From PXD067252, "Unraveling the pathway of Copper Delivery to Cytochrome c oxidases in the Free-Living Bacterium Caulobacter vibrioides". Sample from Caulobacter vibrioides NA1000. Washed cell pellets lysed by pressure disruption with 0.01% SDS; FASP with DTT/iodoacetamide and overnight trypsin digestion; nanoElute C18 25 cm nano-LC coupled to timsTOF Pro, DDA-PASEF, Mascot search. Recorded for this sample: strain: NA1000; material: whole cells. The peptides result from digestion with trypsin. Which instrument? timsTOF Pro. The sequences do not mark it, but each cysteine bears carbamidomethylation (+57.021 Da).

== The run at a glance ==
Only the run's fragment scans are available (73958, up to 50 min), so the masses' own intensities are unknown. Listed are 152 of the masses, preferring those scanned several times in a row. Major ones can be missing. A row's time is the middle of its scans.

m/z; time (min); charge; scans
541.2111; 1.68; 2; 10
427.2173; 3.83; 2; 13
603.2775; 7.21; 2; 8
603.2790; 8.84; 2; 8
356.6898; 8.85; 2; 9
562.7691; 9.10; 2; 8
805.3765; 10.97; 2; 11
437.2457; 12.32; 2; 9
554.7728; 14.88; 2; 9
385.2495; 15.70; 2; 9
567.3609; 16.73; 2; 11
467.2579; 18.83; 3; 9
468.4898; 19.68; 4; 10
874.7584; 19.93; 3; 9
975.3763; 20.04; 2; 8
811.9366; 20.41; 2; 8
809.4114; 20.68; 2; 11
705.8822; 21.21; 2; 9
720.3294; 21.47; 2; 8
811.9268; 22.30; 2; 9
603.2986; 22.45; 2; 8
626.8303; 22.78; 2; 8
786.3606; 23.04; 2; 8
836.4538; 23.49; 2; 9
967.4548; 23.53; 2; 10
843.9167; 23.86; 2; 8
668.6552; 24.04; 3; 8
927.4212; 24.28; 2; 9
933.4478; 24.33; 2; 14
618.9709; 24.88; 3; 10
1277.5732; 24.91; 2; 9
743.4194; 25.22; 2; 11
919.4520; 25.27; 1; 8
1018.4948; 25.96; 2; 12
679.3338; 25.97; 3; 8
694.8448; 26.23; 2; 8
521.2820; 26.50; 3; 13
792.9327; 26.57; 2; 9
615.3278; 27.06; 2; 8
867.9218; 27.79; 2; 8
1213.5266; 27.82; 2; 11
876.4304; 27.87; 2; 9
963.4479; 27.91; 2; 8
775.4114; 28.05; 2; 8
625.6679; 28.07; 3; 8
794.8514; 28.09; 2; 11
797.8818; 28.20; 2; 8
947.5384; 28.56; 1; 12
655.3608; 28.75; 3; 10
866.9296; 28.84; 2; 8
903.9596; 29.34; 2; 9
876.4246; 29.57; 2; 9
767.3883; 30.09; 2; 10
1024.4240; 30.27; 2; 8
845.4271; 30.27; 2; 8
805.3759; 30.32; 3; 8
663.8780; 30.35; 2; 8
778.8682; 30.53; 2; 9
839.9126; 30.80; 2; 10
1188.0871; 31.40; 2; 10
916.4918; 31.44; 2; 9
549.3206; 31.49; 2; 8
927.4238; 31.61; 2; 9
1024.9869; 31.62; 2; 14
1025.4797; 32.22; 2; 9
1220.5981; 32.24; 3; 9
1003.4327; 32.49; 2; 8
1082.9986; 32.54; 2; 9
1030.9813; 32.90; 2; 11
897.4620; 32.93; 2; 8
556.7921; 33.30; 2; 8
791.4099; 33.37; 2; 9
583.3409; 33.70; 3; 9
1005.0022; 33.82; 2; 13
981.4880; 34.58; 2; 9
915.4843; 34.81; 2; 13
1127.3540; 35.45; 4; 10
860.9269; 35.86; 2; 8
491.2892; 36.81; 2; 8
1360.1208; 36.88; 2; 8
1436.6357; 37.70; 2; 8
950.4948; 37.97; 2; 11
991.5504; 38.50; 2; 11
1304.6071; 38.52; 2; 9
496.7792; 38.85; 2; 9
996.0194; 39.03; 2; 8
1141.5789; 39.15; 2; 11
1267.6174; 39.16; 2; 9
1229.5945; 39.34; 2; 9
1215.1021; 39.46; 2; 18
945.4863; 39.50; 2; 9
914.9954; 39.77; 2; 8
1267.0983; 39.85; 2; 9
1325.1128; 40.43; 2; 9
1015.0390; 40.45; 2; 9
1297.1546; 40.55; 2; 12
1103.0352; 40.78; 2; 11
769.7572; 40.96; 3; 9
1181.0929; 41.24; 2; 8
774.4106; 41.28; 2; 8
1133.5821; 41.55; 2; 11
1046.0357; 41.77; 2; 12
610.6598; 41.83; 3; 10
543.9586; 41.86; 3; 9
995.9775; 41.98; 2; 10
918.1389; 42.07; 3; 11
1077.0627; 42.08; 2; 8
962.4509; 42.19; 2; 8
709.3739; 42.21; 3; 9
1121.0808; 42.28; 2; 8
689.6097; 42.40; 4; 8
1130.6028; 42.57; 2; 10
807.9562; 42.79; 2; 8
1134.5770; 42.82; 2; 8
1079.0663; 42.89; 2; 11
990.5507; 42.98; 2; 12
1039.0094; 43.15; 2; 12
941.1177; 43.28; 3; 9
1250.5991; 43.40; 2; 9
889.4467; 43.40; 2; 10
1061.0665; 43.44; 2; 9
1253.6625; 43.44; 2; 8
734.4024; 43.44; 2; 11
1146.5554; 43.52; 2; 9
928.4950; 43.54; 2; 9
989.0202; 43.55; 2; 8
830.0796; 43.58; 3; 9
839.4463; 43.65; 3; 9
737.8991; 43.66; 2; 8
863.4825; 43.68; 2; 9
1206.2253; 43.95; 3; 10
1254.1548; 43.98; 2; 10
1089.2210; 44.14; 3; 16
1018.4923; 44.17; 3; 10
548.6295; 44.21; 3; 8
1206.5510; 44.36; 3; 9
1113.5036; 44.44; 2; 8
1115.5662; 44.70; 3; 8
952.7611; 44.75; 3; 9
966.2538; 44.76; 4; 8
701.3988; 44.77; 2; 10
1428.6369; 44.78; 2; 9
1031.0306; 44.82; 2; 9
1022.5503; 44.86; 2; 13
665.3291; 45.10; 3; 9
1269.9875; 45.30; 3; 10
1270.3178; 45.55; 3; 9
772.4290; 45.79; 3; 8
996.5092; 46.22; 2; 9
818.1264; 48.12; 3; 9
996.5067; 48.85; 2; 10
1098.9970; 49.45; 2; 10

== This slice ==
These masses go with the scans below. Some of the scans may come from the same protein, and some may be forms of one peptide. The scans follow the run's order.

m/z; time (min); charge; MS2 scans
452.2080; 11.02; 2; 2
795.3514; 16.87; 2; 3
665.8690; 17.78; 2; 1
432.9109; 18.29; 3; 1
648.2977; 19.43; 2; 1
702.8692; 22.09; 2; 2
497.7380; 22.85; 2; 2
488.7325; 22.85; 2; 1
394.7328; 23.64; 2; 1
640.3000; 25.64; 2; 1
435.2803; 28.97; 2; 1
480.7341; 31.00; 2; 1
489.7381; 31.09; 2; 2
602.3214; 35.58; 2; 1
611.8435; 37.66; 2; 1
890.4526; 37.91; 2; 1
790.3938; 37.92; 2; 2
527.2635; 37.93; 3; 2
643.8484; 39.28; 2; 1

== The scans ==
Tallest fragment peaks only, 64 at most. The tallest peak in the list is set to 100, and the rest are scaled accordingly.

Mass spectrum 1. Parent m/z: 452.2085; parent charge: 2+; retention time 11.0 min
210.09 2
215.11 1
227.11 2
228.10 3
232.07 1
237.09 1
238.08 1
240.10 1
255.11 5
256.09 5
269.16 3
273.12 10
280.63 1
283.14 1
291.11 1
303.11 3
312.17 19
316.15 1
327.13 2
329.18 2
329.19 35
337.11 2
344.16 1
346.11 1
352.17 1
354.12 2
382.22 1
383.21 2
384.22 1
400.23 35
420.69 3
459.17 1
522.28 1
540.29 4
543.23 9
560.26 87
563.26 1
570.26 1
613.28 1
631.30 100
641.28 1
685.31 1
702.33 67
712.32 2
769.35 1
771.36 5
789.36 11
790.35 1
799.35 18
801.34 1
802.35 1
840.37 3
Best hit: NSAACAPGR (confidence 0.99)
Fragment matches: 329.19 (y3); 400.23 (y4); 560.26 (y5); 280.63 (y5 2+); 631.30 (y6); 316.15 (y6 2+); 702.33 (y7); 789.36 (y8); 273.12 (b3); 344.16 (b4); 215.11 (y2-NH3); 312.17 (y3-NH3); 382.22 (y4-H2O); 383.21 (y4-NH3); 543.23 (y5-NH3); 685.31 (y7-NH3); 771.36 (y8-H2O); 255.11 (b3-H2O); 256.09 (b3-NH3); 327.13 (b4-NH3); 303.11 (internal AAC)

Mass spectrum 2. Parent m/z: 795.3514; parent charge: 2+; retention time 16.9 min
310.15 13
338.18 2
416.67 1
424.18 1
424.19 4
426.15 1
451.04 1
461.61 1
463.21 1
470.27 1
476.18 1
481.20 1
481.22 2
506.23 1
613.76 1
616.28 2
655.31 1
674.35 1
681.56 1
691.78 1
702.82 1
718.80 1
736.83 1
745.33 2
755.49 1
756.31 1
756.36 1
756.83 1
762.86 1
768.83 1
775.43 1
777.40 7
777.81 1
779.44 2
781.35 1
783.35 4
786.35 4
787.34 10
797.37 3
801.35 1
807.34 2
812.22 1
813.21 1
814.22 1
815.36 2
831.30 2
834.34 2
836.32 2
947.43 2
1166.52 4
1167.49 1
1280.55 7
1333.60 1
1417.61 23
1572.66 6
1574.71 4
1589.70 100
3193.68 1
Best hit: TAHNGYYESQTYR (confidence 0.99)
Fragment matches: 338.18 (y2); 783.35 (y6); 1166.52 (y9); 1280.55 (y10); 1417.61 (y11); 310.15 (b3); 424.19 (b4); 481.22 (b5); 807.34 (b7); 463.21 (b5-H2O); 786.35 (precursor-H2O 2+); 1589.70 (precursor)

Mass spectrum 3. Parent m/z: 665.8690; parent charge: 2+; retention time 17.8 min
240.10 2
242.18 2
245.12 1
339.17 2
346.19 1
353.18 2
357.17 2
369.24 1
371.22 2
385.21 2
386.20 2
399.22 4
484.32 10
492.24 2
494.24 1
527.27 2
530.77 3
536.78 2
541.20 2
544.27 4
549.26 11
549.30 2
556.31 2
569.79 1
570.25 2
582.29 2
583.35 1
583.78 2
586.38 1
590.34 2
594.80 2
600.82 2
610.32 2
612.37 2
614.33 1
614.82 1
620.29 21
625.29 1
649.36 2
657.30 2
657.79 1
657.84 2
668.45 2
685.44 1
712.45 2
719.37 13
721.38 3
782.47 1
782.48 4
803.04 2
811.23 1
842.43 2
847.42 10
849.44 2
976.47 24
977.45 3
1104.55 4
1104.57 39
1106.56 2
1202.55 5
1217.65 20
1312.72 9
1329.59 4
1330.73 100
Best hit: ILKEQVAGETSR (confidence 0.99)
Fragment matches: 492.24 (y4); 549.26 (y5); 620.29 (y6); 719.37 (y7); 847.42 (y8); 976.47 (y9); 1104.57 (y10); 1217.65 (y11); 484.32 (b4); 612.37 (b5); 782.48 (b7); 245.12 (y2-NH3); 544.27 (y10-NH3 2+); 600.82 (y11-NH3 2+); 1330.73 (precursor); 242.18 (internal LK); 386.20 (internal KEQ)

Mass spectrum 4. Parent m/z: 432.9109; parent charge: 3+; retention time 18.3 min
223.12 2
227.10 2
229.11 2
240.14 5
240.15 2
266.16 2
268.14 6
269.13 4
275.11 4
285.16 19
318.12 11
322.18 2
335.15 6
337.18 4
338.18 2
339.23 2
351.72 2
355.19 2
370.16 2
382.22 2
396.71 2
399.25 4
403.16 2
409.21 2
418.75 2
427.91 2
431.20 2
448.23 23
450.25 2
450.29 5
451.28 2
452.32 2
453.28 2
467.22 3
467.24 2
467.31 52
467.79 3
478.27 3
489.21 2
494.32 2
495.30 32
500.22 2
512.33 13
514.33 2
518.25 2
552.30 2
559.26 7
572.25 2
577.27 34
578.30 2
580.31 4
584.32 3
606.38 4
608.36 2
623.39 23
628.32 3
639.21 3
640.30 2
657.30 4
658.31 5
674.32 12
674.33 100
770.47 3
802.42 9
Best hit: RQPLKPEICR (confidence 0.99)
Fragment matches: 335.15 (y2); 448.23 (y3); 577.27 (y4); 674.33 (y5); 802.42 (y6); 285.16 (b2); 382.22 (b3); 495.30 (b4); 623.39 (b5); 318.12 (y2-NH3); 431.20 (y3-NH3); 559.26 (y4-H2O); 657.30 (y5-NH3); 268.14 (b2-NH3); 478.27 (b4-NH3); 606.38 (b5-NH3); 351.72 (b6-H2O 2+); 467.31 (a4); 355.19 (internal KPE); 403.16 (internal EIC); 500.22 (internal PEIC)

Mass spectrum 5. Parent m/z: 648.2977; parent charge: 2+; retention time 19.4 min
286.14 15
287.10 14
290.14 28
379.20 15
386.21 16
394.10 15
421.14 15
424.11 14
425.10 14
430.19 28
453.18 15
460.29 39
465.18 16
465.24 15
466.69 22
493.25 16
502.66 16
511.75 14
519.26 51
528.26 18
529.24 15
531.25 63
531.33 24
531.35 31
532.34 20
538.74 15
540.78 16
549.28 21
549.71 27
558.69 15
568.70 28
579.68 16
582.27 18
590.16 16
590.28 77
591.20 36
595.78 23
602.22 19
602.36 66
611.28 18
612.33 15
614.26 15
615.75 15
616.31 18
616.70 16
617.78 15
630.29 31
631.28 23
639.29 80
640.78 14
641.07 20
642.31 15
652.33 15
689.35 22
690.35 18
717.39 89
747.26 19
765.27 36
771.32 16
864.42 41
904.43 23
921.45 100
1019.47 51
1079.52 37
Best hit: DTGTGM[Oxidation]DAATIAR (confidence 0.99)
Fragment matches: 460.29 (y4); 531.33 (y5); 602.36 (y6); 717.39 (y7); 864.42 (y8); 921.45 (y9); 511.75 (y10 2+); 1079.52 (y11); 765.27 (b8); 531.25 (y11-H2O 2+); 582.27 (y12-NH3 2+); 747.26 (b8-H2O); 639.29 (precursor-H2O 2+)

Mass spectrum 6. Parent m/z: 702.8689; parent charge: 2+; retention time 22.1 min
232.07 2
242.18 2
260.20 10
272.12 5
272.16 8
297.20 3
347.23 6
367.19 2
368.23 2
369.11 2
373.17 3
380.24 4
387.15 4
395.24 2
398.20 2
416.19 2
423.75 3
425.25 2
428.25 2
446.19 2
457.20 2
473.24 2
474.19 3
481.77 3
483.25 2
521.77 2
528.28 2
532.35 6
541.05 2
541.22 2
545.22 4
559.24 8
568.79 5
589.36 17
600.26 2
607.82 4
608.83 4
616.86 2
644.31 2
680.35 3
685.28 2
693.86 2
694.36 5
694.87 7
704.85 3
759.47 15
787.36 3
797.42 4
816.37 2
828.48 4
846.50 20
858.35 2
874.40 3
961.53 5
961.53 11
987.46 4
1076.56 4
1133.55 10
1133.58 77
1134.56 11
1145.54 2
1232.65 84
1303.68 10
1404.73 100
Best hit: no confident match

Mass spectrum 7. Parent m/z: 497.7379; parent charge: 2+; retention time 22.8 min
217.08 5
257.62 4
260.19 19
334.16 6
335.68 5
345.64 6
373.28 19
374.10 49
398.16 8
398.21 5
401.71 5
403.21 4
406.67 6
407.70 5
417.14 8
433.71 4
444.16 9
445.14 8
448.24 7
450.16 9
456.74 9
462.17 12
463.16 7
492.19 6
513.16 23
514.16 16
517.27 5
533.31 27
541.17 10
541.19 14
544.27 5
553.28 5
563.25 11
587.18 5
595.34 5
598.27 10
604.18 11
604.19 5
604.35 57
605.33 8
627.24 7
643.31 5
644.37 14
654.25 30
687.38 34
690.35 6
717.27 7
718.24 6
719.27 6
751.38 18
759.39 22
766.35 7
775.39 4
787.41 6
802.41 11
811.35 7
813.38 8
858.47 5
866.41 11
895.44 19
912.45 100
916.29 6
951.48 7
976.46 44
Best hit: QDM[Oxidation]ACLLK (confidence 0.99)
Fragment matches: 260.19 (y2); 373.28 (y3); 533.31 (y4); 604.35 (y5); 751.38 (y6); 866.41 (y7); 433.71 (y7 2+); 462.17 (b4); 687.38 (y6-CH4SO); 802.41 (y7-CH4SO); 401.71 (y7-CH4SO 2+); 374.10 (b3-NH3); 444.16 (b4-H2O); 445.14 (b4-NH3); 604.19 (b5-H2O); 717.27 (b6-H2O)

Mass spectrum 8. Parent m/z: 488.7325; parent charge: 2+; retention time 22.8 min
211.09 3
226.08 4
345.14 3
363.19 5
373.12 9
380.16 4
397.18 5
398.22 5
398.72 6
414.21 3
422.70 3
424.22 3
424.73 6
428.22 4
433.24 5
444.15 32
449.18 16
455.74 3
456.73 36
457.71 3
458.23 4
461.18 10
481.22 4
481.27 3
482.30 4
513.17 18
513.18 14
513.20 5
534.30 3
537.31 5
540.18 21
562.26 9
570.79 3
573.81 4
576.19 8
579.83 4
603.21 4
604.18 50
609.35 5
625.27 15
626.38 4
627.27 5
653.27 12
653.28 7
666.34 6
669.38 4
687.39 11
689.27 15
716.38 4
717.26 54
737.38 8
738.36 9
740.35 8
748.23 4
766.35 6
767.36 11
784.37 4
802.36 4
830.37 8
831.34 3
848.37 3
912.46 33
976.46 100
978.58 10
Best hit: none found

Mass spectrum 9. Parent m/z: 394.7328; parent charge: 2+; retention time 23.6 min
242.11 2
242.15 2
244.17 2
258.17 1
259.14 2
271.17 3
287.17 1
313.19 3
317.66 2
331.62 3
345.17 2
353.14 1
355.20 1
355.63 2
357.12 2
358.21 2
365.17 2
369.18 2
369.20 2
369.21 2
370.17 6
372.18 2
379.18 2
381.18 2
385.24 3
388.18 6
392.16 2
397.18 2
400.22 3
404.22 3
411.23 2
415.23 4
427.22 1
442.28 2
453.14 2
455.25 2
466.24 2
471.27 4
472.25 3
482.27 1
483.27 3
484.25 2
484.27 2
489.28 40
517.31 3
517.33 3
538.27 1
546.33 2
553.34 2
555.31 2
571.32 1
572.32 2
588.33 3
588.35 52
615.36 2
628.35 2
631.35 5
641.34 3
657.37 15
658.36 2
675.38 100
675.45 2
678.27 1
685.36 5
Best hit: no peptide assigned

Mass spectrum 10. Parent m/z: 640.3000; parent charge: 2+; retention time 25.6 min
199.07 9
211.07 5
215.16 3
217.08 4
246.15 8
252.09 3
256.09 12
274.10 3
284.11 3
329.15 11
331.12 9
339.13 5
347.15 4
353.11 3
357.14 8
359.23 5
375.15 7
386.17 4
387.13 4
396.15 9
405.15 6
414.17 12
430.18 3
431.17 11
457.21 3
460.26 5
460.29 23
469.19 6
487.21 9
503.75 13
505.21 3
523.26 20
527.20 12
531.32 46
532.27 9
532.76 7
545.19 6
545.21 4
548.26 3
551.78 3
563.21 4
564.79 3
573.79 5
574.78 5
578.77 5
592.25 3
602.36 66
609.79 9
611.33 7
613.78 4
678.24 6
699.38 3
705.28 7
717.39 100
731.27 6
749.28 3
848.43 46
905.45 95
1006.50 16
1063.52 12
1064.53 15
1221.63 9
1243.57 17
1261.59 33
Against scan 5, the neutral mass is about 16.00 Da lighter. Shared peaks include scan 5's y4, y5, y6 and y7. Shifted by that mass, divided by the ion's charge: scan 5's b8 to 749.28, y8 to 848.43, y9 to 905.45, y10 2+ to 503.75, y11 to 1063.52.
Best hit: DTGTGMDAATIAR (confidence 0.99)
Fragment matches: 246.15 (y2); 359.23 (y3); 460.29 (y4); 531.32 (y5); 602.36 (y6); 717.39 (y7); 848.43 (y8); 905.45 (y9); 1006.50 (y10); 503.75 (y10 2+); 1063.52 (y11); 532.27 (y11 2+); 217.08 (b2); 274.10 (b3); 375.15 (b4); 563.21 (b6); 678.24 (b7); 749.28 (b8); 699.38 (y7-H2O); 523.26 (y11-H2O 2+); 573.79 (y12-H2O 2+); 199.07 (b2-H2O); 256.09 (b3-H2O); 357.14 (b4-H2O); 414.17 (b5-H2O); 545.21 (b6-H2O); 731.27 (b8-H2O); 347.15 (a4); 405.15 (internal TGMD); 1064.53 (y11 iso1)

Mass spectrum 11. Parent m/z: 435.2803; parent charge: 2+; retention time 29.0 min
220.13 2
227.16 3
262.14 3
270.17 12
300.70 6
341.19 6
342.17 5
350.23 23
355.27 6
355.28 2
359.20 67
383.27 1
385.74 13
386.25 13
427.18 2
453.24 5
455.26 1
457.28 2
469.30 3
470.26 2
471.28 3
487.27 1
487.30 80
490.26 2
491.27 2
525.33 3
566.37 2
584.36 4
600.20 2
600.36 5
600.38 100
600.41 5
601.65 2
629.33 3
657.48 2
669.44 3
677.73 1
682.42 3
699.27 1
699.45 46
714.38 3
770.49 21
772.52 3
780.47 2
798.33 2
Best hit: unassigned

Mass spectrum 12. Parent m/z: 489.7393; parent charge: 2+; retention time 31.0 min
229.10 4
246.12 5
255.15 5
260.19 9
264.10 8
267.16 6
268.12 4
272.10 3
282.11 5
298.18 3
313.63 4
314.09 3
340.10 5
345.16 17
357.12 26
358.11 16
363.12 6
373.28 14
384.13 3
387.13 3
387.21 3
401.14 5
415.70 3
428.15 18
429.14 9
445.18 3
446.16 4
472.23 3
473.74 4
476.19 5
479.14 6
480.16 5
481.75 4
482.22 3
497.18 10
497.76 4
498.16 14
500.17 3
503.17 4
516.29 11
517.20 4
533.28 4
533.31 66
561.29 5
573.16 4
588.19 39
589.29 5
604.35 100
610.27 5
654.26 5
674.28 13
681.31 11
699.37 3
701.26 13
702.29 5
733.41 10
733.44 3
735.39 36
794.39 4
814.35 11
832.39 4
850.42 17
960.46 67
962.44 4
Compared with scan 7, this peptide measures about 16.00 Da lighter. The peaks in common include that scan's y2, y3, y4 and y5. Shifted by that mass: scan 7's b4 to 446.16, y6 to 735.39, y7 to 850.42.
Best hit: QDMACLLK (confidence 0.99)
Fragment matches: 260.19 (y2); 373.28 (y3); 533.31 (y4); 267.16 (y4 2+); 604.35 (y5); 735.39 (y6); 850.42 (y7); 446.16 (b4); 357.12 (b3-H2O); 358.11 (b3-NH3); 429.14 (b4-NH3); 588.19 (b5-H2O); 814.35 (b7-H2O); 345.16 (internal ACL); 363.12 (internal MAC); 387.21 (internal CLL)

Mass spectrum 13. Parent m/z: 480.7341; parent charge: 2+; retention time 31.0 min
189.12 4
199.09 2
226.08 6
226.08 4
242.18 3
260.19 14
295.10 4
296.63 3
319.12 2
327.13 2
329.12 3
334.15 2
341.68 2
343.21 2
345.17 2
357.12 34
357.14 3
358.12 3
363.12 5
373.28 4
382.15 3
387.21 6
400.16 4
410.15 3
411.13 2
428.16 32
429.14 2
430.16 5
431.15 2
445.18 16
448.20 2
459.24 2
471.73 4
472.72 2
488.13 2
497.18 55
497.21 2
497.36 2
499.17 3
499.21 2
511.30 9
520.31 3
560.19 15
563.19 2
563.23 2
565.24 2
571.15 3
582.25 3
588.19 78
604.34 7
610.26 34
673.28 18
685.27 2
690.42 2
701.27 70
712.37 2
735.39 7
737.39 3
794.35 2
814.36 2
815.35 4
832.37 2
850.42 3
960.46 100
Relative to scan 12, this peptide measures about 18.01 Da lighter. Shared peaks include scan 12's y2, y3, y5 and y6. Shifted by that mass: scan 12's b4 to 428.16.
Best hit: QD[Dehydrated]MACLLK (confidence 0.70)
Fragment matches: 260.19 (y2); 373.28 (y3); 604.34 (y5); 735.39 (y6); 226.08 (b2); 357.12 (b3); 428.16 (b4); 588.19 (b5); 701.27 (b6); 814.36 (b7); 410.15 (b4-H2O); 411.13 (b4-NH3); 571.15 (b5-NH3); 329.12 (a3); 560.19 (a5); 673.28 (a6); 471.73 (precursor-H2O 2+); 960.46 (precursor); 363.12 (internal MAC)

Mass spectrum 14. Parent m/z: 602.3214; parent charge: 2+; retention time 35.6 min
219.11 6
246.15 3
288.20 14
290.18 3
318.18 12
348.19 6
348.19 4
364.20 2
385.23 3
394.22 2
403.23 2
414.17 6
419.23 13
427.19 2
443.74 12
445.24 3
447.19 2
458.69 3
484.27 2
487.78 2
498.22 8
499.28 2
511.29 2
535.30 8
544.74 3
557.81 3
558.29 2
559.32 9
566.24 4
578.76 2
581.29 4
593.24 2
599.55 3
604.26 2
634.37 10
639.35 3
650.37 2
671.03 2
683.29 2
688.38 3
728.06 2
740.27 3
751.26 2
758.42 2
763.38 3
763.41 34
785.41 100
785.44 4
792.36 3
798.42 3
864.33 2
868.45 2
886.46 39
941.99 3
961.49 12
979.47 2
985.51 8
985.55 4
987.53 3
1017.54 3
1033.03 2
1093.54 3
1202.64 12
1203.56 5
Best hit: AFVTPEGVDLR (confidence 0.99)
Fragment matches: 288.20 (y2); 403.23 (y3); 559.32 (y5); 688.38 (y6); 785.41 (y7); 886.46 (y8); 443.74 (y8 2+); 985.55 (y9); 219.11 (b2); 318.18 (b3); 419.23 (b4); 868.45 (y8-H2O); 484.27 (y9-H2O 2+); 557.81 (y10-H2O 2+); 558.29 (y10-NH3 2+); 290.18 (a3); 348.19 (internal FVT); 445.24 (internal FVTP)

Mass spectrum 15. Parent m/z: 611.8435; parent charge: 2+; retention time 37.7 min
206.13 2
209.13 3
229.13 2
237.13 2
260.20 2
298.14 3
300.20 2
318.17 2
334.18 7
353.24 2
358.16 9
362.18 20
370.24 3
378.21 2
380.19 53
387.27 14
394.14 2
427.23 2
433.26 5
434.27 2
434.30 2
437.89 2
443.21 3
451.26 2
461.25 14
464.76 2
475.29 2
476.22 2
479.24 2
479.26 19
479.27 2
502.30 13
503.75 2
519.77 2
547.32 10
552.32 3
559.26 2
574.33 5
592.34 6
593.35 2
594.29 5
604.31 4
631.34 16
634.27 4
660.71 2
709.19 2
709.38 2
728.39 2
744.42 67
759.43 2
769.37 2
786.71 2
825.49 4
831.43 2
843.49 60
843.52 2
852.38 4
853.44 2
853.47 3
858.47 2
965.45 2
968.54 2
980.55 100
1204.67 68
Best hit: ELHVLEDVLR (confidence 0.99)
Fragment matches: 387.27 (y3); 502.30 (y4); 631.34 (y5); 744.42 (y6); 843.49 (y7); 980.55 (y8); 547.32 (y9 2+); 380.19 (b3); 479.26 (b4); 370.24 (y3-NH3); 362.18 (b3-H2O); 461.25 (b4-H2O); 574.33 (b5-H2O); 451.26 (a4); 237.13 (internal HV); 358.16 (internal LED)

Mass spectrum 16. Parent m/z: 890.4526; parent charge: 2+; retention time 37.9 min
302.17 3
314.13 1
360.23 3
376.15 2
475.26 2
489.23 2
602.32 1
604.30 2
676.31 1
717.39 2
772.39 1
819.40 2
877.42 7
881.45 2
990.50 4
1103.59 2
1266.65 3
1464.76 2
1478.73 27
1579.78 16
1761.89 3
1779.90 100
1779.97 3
Best hit: SITPDYLICLEDGRK (confidence 0.99)
Fragment matches: 360.23 (y3); 475.26 (y4); 604.30 (y5); 717.39 (y6); 877.42 (y7); 990.50 (y8); 1103.59 (y9); 1266.65 (y10); 1478.73 (y12); 1579.78 (y13); 302.17 (b3); 772.39 (b7-H2O); 881.45 (precursor-H2O 2+); 1779.90 (precursor); 376.15 (internal PDY); 489.23 (internal PDYL); 602.32 (internal PDYLI)

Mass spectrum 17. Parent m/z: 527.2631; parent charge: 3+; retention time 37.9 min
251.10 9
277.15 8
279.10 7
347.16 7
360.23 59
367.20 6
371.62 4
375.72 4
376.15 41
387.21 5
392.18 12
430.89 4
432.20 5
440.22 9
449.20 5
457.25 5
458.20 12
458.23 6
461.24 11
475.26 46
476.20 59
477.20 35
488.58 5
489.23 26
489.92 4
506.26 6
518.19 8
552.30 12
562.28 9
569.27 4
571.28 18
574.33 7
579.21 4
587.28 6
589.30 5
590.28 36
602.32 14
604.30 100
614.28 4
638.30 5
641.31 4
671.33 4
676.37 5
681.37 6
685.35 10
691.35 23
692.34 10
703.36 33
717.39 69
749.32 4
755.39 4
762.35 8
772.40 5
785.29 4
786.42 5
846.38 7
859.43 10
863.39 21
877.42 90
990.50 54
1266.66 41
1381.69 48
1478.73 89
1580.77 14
Relative to scan 16, this peptide measures about 200.12 Da lighter. The peaks in common include that scan's y3, y4, y5, y6, y7, y8, y10 and y12.
Best hit: TPDYLICLEDGRK (confidence 0.99)
Fragment matches: 360.23 (y3); 475.26 (y4); 604.30 (y5); 717.39 (y6); 877.42 (y7); 990.50 (y8); 552.30 (y9 2+); 1266.66 (y10); 1381.69 (y11); 691.35 (y11 2+); 1478.73 (y12); 477.20 (b4); 590.28 (b5); 703.36 (b6); 863.39 (b7); 457.25 (y4-H2O); 458.23 (y4-NH3); 587.28 (y5-NH3); 685.35 (b6-H2O); 449.20 (a4); 251.10 (internal DY-CO); 279.10 (internal DY); 376.15 (internal PDY); 392.18 (internal DYL); 458.20 (internal EDGR); 489.23 (internal PDYL); 518.19 (internal CLED); 602.32 (internal PDYLI); 762.35 (internal PDYLIC)

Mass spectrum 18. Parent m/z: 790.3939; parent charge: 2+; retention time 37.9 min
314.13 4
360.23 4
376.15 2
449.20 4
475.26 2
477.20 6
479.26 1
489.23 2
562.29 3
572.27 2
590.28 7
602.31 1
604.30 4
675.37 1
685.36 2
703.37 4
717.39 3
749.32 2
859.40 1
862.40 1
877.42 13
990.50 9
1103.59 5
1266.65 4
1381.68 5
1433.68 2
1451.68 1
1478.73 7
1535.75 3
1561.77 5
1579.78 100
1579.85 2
Same neutral mass as scan 17, in a different charge state and at about the same time. Recurring here: scan 17's y4, y5, y6, y7, y8, y10, y11 and y12.
Best hit: TPDYLICLEDGRK (confidence 0.99)
Fragment matches: 360.23 (y3); 475.26 (y4); 604.30 (y5); 717.39 (y6); 877.42 (y7); 990.50 (y8); 1103.59 (y9); 1266.65 (y10); 1381.68 (y11); 1478.73 (y12); 314.13 (b3); 477.20 (b4); 590.28 (b5); 703.37 (b6); 1433.68 (b12); 859.40 (y7-H2O); 572.27 (b5-H2O); 685.36 (b6-H2O); 449.20 (a4); 562.29 (a5); 675.37 (a6); 1579.78 (precursor); 376.15 (internal PDY); 489.23 (internal PDYL); 602.31 (internal PDYLI)

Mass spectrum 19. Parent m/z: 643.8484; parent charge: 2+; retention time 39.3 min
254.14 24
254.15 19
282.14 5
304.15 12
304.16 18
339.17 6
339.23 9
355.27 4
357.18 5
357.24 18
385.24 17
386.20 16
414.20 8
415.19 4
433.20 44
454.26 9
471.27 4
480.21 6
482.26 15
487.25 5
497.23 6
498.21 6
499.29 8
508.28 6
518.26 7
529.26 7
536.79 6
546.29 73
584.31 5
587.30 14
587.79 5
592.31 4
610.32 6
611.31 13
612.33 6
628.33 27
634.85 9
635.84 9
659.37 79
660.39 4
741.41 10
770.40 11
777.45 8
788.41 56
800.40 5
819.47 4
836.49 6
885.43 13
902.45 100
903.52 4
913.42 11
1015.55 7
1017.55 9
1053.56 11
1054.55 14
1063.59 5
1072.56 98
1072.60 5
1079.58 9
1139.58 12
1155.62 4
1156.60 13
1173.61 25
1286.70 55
Best hit: LTGLNELLEER (confidence 0.99)
Fragment matches: 304.16 (y2); 433.20 (y3); 546.29 (y4); 659.37 (y5); 788.41 (y6); 902.45 (y7); 1015.55 (y8); 508.28 (y8 2+); 1072.56 (y9); 536.79 (y9 2+); 1173.61 (y10); 587.30 (y10 2+); 499.29 (b5); 628.33 (b6); 741.41 (b7); 415.19 (y3-H2O); 529.26 (y4-NH3); 770.40 (y6-H2O); 386.20 (y6-NH3 2+); 885.43 (y7-NH3); 1054.55 (y9-H2O); 1155.62 (y10-H2O); 1156.60 (y10-NH3); 254.15 (b3-H2O); 482.26 (b5-NH3); 610.32 (b6-H2O); 611.31 (b6-NH3); 836.49 (b8-H2O); 634.85 (precursor-H2O 2+); 1286.70 (precursor); 414.20 (internal GLNE)

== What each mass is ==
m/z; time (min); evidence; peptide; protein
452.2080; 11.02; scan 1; NSAACAPGR; 17 kDa surface antigen (A0A0H3C987)
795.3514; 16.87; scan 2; TAHNGYYESQTYR; 17 kDa surface antigen (A0A0H3C987)
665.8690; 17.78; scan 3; ILKEQVAGETSR; histidine kinase (A0A0H3CBZ2)
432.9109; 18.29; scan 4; RQPLKPEICR; histidine kinase (A0A0H3CBZ2)
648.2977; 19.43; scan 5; DTGTGM[Oxidation]DAATIAR; histidine kinase (A0A0H3CBZ2)
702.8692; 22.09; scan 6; not assigned; -
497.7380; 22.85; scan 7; QDM[Oxidation]ACLLK; -
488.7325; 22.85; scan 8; not assigned; -
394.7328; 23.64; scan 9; not assigned; -
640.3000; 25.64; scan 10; DTGTGMDAATIAR; histidine kinase (A0A0H3CBZ2)
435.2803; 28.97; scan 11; not assigned; -
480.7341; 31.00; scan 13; QD[Dehydrated]MACLLK (uncertain); -
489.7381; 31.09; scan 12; QDMACLLK; -
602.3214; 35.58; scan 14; AFVTPEGVDLR; RDD family membrane protein (A0A0H3C5U9)
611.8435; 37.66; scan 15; ELHVLEDVLR; RDD family membrane protein (A0A0H3C5U9)
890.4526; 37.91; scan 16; SITPDYLICLEDGRK; mucR2
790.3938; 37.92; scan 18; TPDYLICLEDGRK; mucR2
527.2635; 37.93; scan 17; TPDYLICLEDGRK; mucR2
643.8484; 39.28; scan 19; LTGLNELLEER; histidine kinase (A0A0H3CBZ2)

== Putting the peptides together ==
- Scans 1 and 2: 2 peptides of 17 kDa surface antigen (CCNA_01386, A0A0H3C987). These scans cover residues 110-118 and 124-136 of its 213 residues.
- Scans 3, 4, 5, 10 and 19: 4 peptides of histidine kinase (CCNA_02967, A0A0H3CBZ2). These scans cover residues 339-350, 403-413, 499-508 and 597-609 of its 799 residues.
- Scans 14 and 15: 2 peptides of RDD family membrane protein (CCNA_00604, A0A0H3C5U9). These scans cover residues 14-24 and 225-234 of its 293 residues.
- Scans 16, 17 and 18: 2 peptides of ROS/MUCR transcriptional regulator MucR2 (mucR2, A0A0H3C684). These scans cover residues 64-78 of its 139 residues.